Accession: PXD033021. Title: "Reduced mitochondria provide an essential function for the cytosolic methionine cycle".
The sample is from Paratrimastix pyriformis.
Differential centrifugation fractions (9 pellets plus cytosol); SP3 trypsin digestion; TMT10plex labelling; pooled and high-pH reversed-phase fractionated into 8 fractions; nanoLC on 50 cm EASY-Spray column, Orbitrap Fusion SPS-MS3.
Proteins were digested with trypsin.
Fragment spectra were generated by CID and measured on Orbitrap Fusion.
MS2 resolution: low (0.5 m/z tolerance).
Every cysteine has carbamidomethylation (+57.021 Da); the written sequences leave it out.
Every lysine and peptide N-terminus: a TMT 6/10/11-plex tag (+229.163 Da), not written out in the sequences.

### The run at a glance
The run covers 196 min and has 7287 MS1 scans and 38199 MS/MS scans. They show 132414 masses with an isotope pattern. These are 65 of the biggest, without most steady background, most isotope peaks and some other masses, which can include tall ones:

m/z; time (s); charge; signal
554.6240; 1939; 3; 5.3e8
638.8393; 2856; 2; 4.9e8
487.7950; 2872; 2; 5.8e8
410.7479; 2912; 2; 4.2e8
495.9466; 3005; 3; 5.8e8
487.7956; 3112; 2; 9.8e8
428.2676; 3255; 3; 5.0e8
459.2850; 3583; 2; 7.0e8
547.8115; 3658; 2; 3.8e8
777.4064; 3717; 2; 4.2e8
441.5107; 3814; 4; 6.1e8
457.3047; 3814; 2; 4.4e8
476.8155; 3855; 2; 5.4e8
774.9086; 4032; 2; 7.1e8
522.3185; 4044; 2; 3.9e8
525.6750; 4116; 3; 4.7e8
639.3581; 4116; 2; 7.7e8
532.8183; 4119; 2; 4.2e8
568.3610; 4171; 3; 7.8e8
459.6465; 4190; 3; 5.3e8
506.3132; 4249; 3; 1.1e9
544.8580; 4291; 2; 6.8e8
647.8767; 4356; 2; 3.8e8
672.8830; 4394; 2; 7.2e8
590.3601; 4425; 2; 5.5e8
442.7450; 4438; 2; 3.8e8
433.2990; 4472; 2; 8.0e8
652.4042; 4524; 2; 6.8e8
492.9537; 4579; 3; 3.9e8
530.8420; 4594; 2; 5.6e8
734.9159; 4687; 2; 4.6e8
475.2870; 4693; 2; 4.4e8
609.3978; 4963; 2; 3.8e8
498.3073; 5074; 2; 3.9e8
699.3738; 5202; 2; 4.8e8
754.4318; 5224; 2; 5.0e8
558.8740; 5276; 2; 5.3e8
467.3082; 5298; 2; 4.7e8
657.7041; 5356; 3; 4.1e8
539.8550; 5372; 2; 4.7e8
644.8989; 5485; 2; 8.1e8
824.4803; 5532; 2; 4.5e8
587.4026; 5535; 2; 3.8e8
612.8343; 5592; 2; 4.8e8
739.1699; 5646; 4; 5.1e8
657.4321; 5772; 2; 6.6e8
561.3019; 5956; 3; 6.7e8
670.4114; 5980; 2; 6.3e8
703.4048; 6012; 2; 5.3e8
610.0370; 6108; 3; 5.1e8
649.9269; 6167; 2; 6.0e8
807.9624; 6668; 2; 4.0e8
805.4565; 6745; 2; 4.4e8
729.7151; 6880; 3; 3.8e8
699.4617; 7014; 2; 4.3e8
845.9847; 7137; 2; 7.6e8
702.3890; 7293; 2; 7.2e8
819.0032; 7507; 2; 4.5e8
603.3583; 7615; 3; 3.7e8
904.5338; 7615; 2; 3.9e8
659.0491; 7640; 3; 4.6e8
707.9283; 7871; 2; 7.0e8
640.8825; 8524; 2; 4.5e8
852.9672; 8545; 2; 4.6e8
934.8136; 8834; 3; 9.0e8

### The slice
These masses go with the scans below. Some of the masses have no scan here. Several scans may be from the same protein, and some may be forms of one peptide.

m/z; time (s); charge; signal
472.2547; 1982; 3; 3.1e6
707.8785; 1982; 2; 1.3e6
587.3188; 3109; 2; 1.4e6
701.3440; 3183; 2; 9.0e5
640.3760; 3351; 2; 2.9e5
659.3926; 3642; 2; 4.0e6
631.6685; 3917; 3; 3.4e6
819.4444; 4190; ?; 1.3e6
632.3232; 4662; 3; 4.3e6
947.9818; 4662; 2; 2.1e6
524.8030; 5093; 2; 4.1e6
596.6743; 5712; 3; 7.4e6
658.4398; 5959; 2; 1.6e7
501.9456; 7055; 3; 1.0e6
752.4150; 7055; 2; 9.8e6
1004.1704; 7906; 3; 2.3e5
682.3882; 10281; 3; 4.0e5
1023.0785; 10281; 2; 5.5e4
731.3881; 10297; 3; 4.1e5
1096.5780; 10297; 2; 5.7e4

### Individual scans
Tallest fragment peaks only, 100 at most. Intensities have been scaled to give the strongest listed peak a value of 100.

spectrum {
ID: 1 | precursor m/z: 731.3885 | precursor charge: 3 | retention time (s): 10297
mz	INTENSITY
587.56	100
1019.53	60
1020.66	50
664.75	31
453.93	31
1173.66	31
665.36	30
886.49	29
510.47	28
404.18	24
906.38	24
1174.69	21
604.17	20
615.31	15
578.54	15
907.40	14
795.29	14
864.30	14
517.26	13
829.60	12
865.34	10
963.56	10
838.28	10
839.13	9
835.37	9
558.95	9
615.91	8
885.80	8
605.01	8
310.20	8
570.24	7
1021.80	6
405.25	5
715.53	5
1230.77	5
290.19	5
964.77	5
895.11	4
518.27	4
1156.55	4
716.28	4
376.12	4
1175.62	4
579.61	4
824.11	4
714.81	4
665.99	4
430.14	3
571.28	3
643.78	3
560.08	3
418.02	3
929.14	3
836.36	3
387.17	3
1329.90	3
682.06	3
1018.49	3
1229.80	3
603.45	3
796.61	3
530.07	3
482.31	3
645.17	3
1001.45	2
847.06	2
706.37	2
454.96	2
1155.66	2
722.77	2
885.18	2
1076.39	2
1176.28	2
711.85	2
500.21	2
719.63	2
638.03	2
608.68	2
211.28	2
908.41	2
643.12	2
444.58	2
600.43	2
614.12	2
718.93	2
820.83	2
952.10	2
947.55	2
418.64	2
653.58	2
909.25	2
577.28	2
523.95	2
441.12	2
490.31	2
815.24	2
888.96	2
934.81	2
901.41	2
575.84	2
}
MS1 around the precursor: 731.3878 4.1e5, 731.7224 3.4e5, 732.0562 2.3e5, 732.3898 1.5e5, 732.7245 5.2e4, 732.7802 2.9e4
Best candidate: SLFEEALPIVMESLNDR
Confidence: almost certain
From: Uncharacterized protein (PAPYR_3266, A0ABQ8USC1)
Identified fragments: 290.19 = y2, 387.17 = y3-NH3, 404.18 = y3, 405.25 = y3 isotope, 430.14 = b2, 453.93 = b6²⁺, 482.31 = y8²⁺, 510.47 = b7²⁺, 517.26 = y4, 518.27 = y4 isotope, 558.95 = b8²⁺, 577.28 = b3, 578.54 = y10-H2O²⁺, 587.56 = y10²⁺, 604.17 = y5, 605.01 = y5 isotope, 615.31 = b9²⁺, 643.78 = y11²⁺, 664.75 = b10²⁺, 706.37 = b4, 795.29 = b12²⁺, 829.60 = b13-H2O²⁺, 835.37 = b5, 836.36 = b5 isotope, 838.28 = b13²⁺, 864.30 = y7, 906.38 = b6, 907.40 = b6 isotope, 952.10 = b15²⁺, 963.56 = y8, 1019.53 = b7, 1020.66 = b7 isotope, 1076.39 = y9, 1173.66 = y10, 1174.69 = y10 isotope, 1229.80 = b9

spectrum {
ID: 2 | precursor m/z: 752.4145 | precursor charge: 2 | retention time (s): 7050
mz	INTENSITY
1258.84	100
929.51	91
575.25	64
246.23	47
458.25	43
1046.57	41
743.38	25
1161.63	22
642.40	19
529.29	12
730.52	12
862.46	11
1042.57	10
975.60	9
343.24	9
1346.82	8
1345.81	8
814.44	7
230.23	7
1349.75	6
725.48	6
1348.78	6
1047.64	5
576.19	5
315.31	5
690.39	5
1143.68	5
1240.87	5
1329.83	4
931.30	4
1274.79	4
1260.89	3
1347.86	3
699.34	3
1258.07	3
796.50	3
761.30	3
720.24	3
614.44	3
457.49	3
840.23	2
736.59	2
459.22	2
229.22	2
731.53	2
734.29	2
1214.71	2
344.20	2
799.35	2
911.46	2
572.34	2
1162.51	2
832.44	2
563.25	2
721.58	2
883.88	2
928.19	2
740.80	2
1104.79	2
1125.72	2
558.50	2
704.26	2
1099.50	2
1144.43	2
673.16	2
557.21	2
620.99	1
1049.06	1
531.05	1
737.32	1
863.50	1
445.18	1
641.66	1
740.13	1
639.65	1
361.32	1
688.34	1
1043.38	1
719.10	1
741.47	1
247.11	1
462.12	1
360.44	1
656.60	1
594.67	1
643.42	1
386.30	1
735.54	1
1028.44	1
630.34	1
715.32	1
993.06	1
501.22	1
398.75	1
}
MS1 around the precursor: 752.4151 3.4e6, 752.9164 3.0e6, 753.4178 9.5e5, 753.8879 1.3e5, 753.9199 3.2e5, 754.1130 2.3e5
Best candidate: IDALTADLTDAR
Confidence: almost certain
From: Uncharacterized protein (PAPYR_6897, A0ABQ8UGV2)
Identified fragments: 229.22 = y2-NH3, 246.23 = y2, 315.31 = a1, 343.24 = b1, 458.25 = b2, 459.22 = b2 isotope, 529.29 = b3, 575.25 = y5, 576.19 = y5 isotope, 614.44 = a4, 642.40 = b4, 643.42 = b4 isotope, 690.39 = y6, 725.48 = b5-H2O, 761.30 = y7, 796.50 = b6-H2O, 814.44 = b6, 862.46 = y8, 863.50 = y8 isotope, 911.46 = b7-H2O, 929.51 = b7, 975.60 = y9, 1042.57 = b8, 1043.38 = b8 isotope, 1046.57 = y10, 1047.64 = y10 isotope, 1143.68 = b9, 1161.63 = y11, 1162.51 = y11 isotope, 1258.84 = b10, 1329.83 = b11

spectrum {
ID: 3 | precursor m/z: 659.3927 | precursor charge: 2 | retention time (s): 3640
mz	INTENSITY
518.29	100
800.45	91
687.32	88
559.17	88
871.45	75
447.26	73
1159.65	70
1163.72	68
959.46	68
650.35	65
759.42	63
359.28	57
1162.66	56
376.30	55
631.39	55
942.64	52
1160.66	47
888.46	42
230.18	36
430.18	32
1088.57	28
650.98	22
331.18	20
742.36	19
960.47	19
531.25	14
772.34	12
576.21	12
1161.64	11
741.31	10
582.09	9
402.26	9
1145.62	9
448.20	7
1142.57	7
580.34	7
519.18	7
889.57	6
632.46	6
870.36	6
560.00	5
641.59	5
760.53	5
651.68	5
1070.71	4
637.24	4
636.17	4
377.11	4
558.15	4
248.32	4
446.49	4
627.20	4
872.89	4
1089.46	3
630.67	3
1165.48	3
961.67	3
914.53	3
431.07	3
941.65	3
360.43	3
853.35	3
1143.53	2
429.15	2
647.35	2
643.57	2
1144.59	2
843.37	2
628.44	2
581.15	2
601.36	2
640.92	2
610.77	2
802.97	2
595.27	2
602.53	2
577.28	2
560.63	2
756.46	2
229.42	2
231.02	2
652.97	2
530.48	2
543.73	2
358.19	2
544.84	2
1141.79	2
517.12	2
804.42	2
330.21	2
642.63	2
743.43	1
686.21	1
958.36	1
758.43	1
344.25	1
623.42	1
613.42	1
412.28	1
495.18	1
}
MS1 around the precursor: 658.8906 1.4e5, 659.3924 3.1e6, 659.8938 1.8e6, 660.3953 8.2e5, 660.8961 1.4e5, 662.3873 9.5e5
Best candidate: EAEQLAAK
Confidence: almost certain
From: Uncharacterized protein (PAPYR_6897, A0ABQ8UGV2)
Identified fragments: 331.18 = a1, 359.28 = b1, 360.43 = b1 isotope, 376.30 = y1, 377.11 = y1 isotope, 402.26 = a2, 430.18 = b2, 431.07 = b2 isotope, 447.26 = y2, 448.20 = y2 isotope, 518.29 = y3, 519.18 = y3 isotope, 531.25 = a3, 559.17 = b3, 560.00 = b3 isotope, 631.39 = y4, 632.46 = y4 isotope, 650.35 = precursor-H2O²⁺, 687.32 = b4, 742.36 = y5-NH3, 743.43 = y5-NH3 isotope, 759.42 = y5, 760.53 = y5 isotope, 772.34 = a5, 800.45 = b5, 853.35 = b6-H2O, 871.45 = b6, 888.46 = y6, 889.57 = y6 isotope, 959.46 = y7, 960.47 = y7 isotope

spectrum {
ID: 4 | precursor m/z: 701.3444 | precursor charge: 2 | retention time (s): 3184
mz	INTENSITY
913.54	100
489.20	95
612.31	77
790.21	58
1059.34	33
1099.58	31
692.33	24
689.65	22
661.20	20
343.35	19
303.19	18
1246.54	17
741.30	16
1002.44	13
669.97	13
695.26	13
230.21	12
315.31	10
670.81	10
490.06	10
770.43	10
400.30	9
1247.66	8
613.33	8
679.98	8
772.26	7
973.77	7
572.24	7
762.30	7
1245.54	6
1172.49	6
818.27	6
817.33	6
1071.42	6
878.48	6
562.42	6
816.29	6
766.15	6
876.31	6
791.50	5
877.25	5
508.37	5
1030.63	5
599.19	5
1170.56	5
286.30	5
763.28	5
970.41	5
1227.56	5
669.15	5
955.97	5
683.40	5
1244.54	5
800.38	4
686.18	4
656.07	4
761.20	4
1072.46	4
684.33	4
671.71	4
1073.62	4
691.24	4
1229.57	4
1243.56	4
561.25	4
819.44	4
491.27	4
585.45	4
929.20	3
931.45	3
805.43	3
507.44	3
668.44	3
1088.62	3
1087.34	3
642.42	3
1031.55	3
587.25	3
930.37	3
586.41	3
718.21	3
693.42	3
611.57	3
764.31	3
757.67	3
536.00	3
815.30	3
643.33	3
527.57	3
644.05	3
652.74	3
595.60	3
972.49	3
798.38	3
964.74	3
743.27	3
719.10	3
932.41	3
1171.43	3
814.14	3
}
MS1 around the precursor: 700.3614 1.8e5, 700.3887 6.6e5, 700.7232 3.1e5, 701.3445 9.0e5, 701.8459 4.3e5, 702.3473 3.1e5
Best candidate: LGPDEGDGEAGR
Confidence: almost certain
From: Uncharacterized protein (PAPYR_3266, A0ABQ8USC1)
Identified fragments: 303.19 = y3, 315.31 = a1, 343.35 = b1, 400.30 = b2, 489.20 = y5, 490.06 = y5 isotope, 587.25 = y6-NH3, 612.31 = b4, 613.33 = b4 isotope, 661.20 = y7, 692.33 = precursor-H2O²⁺, 741.30 = b5, 770.43 = a6, 772.26 = y8-H2O, 790.21 = y8, 798.38 = b6, 913.54 = b7, 970.41 = b8, 1002.44 = y10, 1059.34 = y11, 1099.58 = b9, 1170.56 = b10, 1171.43 = b10 isotope, 1227.56 = b11

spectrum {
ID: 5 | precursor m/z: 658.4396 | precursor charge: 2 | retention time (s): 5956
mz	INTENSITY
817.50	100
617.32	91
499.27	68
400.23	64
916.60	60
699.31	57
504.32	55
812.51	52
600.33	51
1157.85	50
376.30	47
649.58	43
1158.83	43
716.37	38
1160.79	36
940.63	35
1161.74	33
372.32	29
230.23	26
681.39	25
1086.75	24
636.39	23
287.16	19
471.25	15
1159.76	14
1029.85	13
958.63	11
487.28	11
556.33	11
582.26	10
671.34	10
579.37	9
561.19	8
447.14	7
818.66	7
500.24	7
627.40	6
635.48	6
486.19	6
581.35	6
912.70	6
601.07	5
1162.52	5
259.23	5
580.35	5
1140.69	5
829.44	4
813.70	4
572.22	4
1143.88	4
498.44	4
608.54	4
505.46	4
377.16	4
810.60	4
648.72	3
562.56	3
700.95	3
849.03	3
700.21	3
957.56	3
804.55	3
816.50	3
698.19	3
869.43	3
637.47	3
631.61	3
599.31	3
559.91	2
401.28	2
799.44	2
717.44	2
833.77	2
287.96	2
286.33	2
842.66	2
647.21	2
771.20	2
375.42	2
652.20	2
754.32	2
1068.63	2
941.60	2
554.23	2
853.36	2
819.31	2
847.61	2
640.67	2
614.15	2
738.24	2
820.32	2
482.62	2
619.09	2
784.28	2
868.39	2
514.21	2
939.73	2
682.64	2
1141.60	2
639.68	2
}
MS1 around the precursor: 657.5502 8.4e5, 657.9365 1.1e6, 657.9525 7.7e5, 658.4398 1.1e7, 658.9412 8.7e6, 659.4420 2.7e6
Best candidate: GLVTVLQK
Confidence: almost certain
From: Uncharacterized protein (PAPYR_6897, A0ABQ8UGV2)
Identified fragments: 259.23 = a1, 287.16 = b1, 372.32 = a2, 376.30 = y1, 377.16 = y1 isotope, 400.23 = b2, 401.28 = b2 isotope, 471.25 = a3, 487.28 = y2-NH3, 499.27 = b3, 500.24 = b3 isotope, 504.32 = y2, 505.46 = y2 isotope, 582.26 = b4-H2O, 600.33 = b4, 617.32 = y3, 649.58 = precursor-H2O²⁺, 671.34 = a5, 681.39 = b5-H2O, 699.31 = b5, 700.21 = b5 isotope, 716.37 = y4, 717.44 = y4 isotope, 799.44 = y5-H2O, 812.51 = b6, 813.70 = b6 isotope, 817.50 = y5, 818.66 = y5 isotope, 916.60 = y6, 940.63 = b7, 941.60 = b7 isotope, 1029.85 = y7

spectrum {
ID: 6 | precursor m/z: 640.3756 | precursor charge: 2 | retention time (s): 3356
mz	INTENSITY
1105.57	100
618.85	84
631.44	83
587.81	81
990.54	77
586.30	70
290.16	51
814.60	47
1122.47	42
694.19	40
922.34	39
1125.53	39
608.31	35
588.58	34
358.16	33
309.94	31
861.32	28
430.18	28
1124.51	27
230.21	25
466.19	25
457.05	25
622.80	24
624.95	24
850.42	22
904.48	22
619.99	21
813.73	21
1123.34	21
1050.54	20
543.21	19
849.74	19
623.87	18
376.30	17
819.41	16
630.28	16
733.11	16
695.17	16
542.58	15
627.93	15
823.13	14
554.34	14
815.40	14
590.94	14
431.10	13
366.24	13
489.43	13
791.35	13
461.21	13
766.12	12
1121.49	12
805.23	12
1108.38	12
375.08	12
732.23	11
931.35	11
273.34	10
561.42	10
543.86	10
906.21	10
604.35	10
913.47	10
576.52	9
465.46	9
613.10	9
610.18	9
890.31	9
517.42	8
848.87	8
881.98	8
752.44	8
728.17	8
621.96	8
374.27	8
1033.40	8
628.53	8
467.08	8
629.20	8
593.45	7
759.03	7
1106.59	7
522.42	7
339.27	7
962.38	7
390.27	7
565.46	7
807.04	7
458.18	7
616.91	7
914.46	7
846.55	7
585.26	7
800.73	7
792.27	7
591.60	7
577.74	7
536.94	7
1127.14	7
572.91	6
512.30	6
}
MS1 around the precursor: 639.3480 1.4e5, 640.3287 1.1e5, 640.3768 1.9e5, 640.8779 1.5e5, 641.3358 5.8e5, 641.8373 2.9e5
Best candidate: CASSGVIK
Confidence: more likely than not
From: Uncharacterized protein (PAPYR_7724, A0ABQ8UCA6), if the peptide is right
Identified fragments: 376.30 = y1, 390.27 = b1, 461.21 = b2, 489.43 = y2, 628.53 = y4-NH3, 631.44 = precursor-H2O²⁺, 791.35 = b6, 792.27 = b6 isotope, 819.41 = y6, 904.48 = b7

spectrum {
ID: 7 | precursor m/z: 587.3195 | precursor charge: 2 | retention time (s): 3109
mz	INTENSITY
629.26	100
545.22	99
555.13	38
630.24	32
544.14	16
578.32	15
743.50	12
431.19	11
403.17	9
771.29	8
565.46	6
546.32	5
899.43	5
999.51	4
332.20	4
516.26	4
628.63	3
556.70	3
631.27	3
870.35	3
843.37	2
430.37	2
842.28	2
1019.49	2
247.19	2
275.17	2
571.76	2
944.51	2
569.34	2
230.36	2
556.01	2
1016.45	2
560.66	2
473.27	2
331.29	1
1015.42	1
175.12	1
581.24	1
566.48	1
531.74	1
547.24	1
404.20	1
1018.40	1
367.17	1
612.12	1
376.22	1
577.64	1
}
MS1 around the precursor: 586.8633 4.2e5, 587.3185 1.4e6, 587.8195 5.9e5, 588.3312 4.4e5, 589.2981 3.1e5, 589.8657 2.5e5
Best candidate: TVDPEVER
Confidence: almost certain
From: Uncharacterized protein (PAPYR_6897, A0ABQ8UGV2)
Identified fragments: 403.17 = y3, 404.20 = y3 isotope, 430.37 = b2, 545.22 = b3, 546.32 = b3 isotope, 578.32 = precursor-H2O²⁺, 629.26 = y5, 630.24 = y5 isotope, 771.29 = b5, 843.37 = y7, 870.35 = b6, 999.51 = b7

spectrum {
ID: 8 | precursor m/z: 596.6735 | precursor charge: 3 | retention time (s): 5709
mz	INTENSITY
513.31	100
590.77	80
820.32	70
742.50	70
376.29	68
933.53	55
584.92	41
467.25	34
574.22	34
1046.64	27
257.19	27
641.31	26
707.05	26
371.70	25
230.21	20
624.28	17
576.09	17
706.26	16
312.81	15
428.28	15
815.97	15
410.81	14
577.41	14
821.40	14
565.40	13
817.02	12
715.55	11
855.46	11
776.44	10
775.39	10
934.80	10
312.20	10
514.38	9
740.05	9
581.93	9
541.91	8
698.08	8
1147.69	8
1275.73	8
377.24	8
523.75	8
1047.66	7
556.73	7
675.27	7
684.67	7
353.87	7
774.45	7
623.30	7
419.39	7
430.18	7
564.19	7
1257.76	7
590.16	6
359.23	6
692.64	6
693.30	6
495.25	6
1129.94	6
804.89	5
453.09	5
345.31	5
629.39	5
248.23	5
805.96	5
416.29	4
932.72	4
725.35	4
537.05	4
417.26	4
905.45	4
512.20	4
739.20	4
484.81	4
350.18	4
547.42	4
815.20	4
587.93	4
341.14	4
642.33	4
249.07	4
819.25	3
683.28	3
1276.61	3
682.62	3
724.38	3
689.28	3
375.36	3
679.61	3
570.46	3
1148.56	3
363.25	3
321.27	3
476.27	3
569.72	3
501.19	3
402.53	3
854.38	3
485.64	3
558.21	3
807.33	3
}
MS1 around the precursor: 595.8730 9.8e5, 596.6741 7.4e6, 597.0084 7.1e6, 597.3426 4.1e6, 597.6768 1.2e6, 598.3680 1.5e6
Best candidate: EAFENLLTQHK
Confidence: almost certain
From: Uncharacterized protein (PAPYR_6897, A0ABQ8UGV2)
Identified fragments: 257.19 = y2²⁺, 371.70 = y4²⁺, 376.29 = y1, 377.24 = y1 isotope, 410.81 = b5²⁺, 428.28 = y5²⁺, 430.18 = b2, 467.25 = b6²⁺, 484.81 = y6²⁺, 513.31 = y2, 514.38 = y2 isotope, 541.91 = y7²⁺, 565.40 = b8-H2O²⁺, 574.22 = b8²⁺, 577.41 = b3, 590.77 = precursor-H2O³⁺, 624.28 = y3-NH3, 641.31 = y3, 642.33 = y3 isotope, 698.08 = b10-H2O²⁺, 707.05 = b10²⁺, 715.55 = y10²⁺, 742.50 = y4, 820.32 = b5, 821.40 = b5 isotope, 855.46 = y5, 933.53 = b6, 1046.64 = b7, 1047.66 = b7 isotope, 1147.69 = b8, 1148.56 = b8 isotope, 1275.73 = b9, 1276.61 = b9 isotope

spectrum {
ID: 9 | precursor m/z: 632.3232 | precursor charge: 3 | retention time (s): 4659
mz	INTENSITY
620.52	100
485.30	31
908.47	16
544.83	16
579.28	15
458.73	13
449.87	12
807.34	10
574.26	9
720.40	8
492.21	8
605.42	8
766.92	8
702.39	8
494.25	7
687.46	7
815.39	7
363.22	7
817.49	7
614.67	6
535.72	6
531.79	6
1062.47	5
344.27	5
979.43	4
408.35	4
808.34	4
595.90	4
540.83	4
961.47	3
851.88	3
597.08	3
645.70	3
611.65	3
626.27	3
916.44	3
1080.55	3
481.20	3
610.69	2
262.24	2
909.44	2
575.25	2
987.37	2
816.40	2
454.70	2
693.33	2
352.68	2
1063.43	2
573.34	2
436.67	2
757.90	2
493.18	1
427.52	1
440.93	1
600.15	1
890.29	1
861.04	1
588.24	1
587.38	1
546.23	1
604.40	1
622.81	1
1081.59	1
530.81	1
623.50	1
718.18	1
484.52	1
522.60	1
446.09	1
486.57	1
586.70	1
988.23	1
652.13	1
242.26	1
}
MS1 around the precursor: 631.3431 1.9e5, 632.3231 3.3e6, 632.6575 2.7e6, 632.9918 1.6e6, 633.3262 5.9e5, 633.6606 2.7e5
Best candidate: DTQLQTATSDLETSR
Confidence: almost certain
From: Uncharacterized protein (PAPYR_6897, A0ABQ8UGV2)
Identified fragments: 262.24 = y2, 363.22 = y3, 458.73 = b6²⁺, 485.30 = b7-H2O²⁺, 492.21 = y4, 493.18 = y4 isotope, 494.25 = b7²⁺, 531.79 = y10-H2O²⁺, 540.83 = y10²⁺, 544.83 = b8²⁺, 574.26 = b3, 575.25 = b3 isotope, 579.28 = b9-H2O²⁺, 687.46 = b4, 720.40 = y6, 807.34 = y7, 808.34 = y7 isotope, 815.39 = b5, 816.40 = b5 isotope, 817.49 = b13²⁺, 851.88 = b14-H2O²⁺, 908.47 = y8, 909.44 = y8 isotope, 916.44 = b6, 961.47 = y9-H2O, 979.43 = y9, 1062.47 = y10-H2O, 1063.43 = y10-H2O isotope, 1080.55 = y10, 1081.59 = y10 isotope

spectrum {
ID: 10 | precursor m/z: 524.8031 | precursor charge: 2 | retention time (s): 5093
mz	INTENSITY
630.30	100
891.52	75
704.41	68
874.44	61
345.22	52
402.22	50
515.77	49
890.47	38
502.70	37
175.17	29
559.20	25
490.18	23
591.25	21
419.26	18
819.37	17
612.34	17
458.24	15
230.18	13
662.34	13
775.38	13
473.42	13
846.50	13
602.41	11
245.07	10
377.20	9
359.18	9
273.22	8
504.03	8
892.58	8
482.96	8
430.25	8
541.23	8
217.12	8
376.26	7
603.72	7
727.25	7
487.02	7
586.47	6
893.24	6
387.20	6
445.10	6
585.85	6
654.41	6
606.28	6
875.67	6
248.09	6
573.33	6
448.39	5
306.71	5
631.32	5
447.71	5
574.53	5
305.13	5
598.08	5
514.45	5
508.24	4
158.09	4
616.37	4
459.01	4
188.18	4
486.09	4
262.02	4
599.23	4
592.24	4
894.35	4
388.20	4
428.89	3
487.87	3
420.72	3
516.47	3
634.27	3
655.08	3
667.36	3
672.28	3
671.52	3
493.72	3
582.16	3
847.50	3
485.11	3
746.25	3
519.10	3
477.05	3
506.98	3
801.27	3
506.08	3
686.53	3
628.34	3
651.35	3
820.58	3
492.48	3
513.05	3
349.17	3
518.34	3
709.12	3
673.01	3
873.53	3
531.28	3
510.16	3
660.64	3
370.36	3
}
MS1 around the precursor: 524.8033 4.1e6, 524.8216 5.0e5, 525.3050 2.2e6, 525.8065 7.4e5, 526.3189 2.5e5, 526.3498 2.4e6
Best candidate: DLTAPFR
Confidence: almost certain
From: Hydrogenase maturase HydF (M4QSK6)
Identified fragments: 158.09 = y1-NH3, 175.17 = y1, 305.13 = y2-NH3, 345.22 = b1, 402.22 = y3-NH3, 419.26 = y3, 430.25 = a2, 458.24 = b2, 490.18 = y4, 515.77 = precursor-H2O²⁺, 531.28 = a3, 541.23 = b3-H2O, 559.20 = b3, 591.25 = y5, 592.24 = y5 isotope, 612.34 = b4-H2O, 630.30 = b4, 631.32 = b4 isotope, 704.41 = y6, 874.44 = b6

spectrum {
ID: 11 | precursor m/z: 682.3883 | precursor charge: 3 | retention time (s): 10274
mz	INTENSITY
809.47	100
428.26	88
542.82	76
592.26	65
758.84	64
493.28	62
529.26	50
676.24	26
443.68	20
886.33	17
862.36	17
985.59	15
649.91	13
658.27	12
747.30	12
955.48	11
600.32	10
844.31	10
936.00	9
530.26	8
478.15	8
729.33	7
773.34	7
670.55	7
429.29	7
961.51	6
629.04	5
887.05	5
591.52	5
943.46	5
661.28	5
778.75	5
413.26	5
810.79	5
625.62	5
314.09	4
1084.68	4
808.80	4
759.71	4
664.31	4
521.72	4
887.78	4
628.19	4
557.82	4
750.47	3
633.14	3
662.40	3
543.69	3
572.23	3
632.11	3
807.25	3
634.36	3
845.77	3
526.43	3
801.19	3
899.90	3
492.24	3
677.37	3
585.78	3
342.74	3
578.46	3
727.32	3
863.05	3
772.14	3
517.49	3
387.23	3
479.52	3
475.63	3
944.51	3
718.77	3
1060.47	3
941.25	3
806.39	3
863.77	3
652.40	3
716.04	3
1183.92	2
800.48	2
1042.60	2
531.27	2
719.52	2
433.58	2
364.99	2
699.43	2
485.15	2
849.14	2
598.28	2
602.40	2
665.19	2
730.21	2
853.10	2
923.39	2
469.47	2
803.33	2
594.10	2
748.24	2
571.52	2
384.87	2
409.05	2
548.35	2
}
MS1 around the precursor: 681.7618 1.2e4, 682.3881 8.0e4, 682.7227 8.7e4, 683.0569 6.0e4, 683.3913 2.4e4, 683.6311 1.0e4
Best candidate: ESDLVIVVVDAFTPGVR
Confidence: almost certain
From: Hydrogenase maturase HydF (M4QSK6)
Identified fragments: 428.26 = y4, 429.29 = y4 isotope, 443.68 = b6²⁺, 493.28 = b7²⁺, 529.26 = y5, 530.26 = y5 isotope, 542.82 = b8²⁺, 592.26 = b9²⁺, 649.91 = b10²⁺, 658.27 = y6-H2O, 676.24 = y6, 677.37 = y6 isotope, 747.30 = y7, 748.24 = y7 isotope, 758.84 = b12²⁺, 773.34 = b5, 809.47 = b13²⁺, 844.31 = y16²⁺ or y8-H2O, 862.36 = y8, 886.33 = b6 or b15²⁺, 936.00 = b16²⁺, 961.51 = y9, 985.59 = b7, 1060.47 = y10, 1084.68 = b8

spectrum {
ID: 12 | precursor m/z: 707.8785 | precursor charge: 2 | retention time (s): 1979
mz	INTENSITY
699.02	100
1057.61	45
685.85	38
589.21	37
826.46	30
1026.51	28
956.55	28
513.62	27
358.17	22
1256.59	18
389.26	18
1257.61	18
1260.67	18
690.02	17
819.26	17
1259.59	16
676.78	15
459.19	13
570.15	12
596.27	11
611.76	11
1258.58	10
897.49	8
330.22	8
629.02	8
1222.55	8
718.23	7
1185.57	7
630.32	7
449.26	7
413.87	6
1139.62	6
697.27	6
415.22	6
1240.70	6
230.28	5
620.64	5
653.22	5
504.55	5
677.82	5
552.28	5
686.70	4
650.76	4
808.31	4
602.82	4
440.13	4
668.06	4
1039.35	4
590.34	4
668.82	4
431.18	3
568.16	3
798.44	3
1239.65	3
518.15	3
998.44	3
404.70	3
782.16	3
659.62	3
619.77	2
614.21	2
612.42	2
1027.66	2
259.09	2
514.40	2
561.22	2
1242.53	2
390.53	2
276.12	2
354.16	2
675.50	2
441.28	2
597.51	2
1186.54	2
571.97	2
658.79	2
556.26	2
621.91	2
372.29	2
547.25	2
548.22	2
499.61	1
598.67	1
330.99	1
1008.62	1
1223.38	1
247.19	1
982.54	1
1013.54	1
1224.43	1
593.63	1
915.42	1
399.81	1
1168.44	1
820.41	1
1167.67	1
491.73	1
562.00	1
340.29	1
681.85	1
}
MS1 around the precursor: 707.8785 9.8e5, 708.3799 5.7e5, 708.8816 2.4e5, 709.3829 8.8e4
Best candidate: QTHTEAELTR
Confidence: almost certain
From: Uncharacterized protein (PAPYR_6897, A0ABQ8UGV2)
Identified fragments: 259.09 = y2-NH3, 330.22 = a1, 358.17 = b1, 389.26 = y3, 431.18 = a2, 459.19 = b2, 518.15 = y4, 589.21 = y5, 590.34 = y5 isotope, 596.27 = b3, 697.27 = b4, 699.02 = precursor-H2O²⁺, 798.44 = a5, 808.31 = b5-H2O, 819.26 = y7, 820.41 = y7 isotope, 826.46 = b5, 897.49 = b6, 956.55 = y8, 1026.51 = b7, 1027.66 = b7 isotope, 1057.61 = y9, 1139.62 = b8, 1222.55 = b9-H2O, 1223.38 = b9-H2O isotope, 1240.70 = b9

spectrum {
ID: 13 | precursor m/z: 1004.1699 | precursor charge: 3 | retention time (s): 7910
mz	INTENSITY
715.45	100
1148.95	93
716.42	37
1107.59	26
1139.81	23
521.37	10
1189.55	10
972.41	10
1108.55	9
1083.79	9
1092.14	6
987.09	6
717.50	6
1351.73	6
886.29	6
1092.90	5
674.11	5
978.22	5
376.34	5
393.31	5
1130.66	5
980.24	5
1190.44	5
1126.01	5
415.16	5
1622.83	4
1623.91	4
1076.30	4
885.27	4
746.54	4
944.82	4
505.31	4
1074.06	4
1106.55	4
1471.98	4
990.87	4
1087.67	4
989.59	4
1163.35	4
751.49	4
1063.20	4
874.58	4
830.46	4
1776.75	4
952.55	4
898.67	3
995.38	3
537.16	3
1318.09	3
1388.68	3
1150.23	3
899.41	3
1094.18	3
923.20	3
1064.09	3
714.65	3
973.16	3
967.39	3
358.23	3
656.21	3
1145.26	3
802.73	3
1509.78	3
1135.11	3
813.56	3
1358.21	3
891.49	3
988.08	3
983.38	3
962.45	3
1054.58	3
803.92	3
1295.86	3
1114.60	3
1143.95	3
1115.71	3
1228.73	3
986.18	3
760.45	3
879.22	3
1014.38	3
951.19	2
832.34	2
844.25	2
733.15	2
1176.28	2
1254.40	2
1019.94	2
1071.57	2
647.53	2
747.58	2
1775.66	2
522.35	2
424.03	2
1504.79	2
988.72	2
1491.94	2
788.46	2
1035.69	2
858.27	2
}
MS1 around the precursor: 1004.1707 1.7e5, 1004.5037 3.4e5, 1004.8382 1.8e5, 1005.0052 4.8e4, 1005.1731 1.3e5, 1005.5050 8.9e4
Best candidate: YQPDGTSEPFSALGDEDSGIPLEK
Confidence: almost certain
From: Appr-1-p processing protein (PAPYR_5626, A0ABQ8UHE7)
Identified fragments: 376.34 = y1, 393.31 = b1, 505.31 = y2, 521.37 = b2, 522.35 = b2 isotope, 715.45 = y4, 716.42 = y4 isotope, 751.49 = y12²⁺, 830.46 = y14²⁺, 891.49 = b6, 952.55 = y16²⁺, 1087.67 = y8, 1107.59 = b8, 1108.55 = b8 isotope, 1139.81 = y20²⁺ or b20-H2O²⁺, 1148.95 = b20²⁺, 1351.73 = b10, 1388.68 = y11, 1509.78 = b12, 1622.83 = b13, 1623.91 = b13 isotope

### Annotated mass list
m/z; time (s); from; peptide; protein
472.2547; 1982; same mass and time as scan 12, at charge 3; QTHTEAELTR; Uncharacterized protein (A0ABQ8UGV2)
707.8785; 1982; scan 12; QTHTEAELTR; Uncharacterized protein (A0ABQ8UGV2)
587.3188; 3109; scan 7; TVDPEVER; Uncharacterized protein (A0ABQ8UGV2)
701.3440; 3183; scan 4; LGPDEGDGEAGR; Uncharacterized protein (A0ABQ8USC1)
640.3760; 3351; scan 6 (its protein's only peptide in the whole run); CASSGVIK (uncertain); Uncharacterized protein (A0ABQ8UCA6), if the peptide is right (rests on one peptide)
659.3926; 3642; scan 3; EAEQLAAK; Uncharacterized protein (A0ABQ8UGV2)
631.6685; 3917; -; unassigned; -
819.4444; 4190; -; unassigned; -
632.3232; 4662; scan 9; DTQLQTATSDLETSR; Uncharacterized protein (A0ABQ8UGV2)
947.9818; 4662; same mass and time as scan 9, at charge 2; DTQLQTATSDLETSR; Uncharacterized protein (A0ABQ8UGV2)
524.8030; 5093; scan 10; DLTAPFR; Hydrogenase maturase HydF (M4QSK6)
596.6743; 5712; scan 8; EAFENLLTQHK; Uncharacterized protein (A0ABQ8UGV2)
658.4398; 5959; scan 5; GLVTVLQK; Uncharacterized protein (A0ABQ8UGV2)
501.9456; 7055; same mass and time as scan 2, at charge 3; IDALTADLTDAR; Uncharacterized protein (A0ABQ8UGV2)
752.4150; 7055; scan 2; IDALTADLTDAR; Uncharacterized protein (A0ABQ8UGV2)
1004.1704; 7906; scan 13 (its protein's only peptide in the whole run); YQPDGTSEPFSALGDEDSGIPLEK; Appr-1-p processing protein (A0ABQ8UHE7) (rests on one peptide)
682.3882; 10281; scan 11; ESDLVIVVVDAFTPGVR; Hydrogenase maturase HydF (M4QSK6)
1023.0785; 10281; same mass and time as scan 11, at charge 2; ESDLVIVVVDAFTPGVR; Hydrogenase maturase HydF (M4QSK6)
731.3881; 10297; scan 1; SLFEEALPIVMESLNDR; Uncharacterized protein (A0ABQ8USC1)
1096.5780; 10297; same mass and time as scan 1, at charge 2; SLFEEALPIVMESLNDR; Uncharacterized protein (A0ABQ8USC1)

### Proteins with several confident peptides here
- Scans 1 and 4: 2 peptides of Uncharacterized protein (PAPYR_3266, A0ABQ8USC1). These scans cover residues 449-460 and 576-592 of its 1097 residues.
- Scans 2, 3, 5, 7, 8, 9 and 12: 7 peptides of Uncharacterized protein (PAPYR_6897, A0ABQ8UGV2). These scans cover residues 1394-1401, 1434-1448, 1472-1483, 1625-1635, 1919-1926, 1989-1996 and 2026-2035 of its 2137 residues.
- Scans 10 and 11: 2 peptides of Hydrogenase maturase HydF (M4QSK6). These scans cover residues 148-164 and 207-213 of its 548 residues.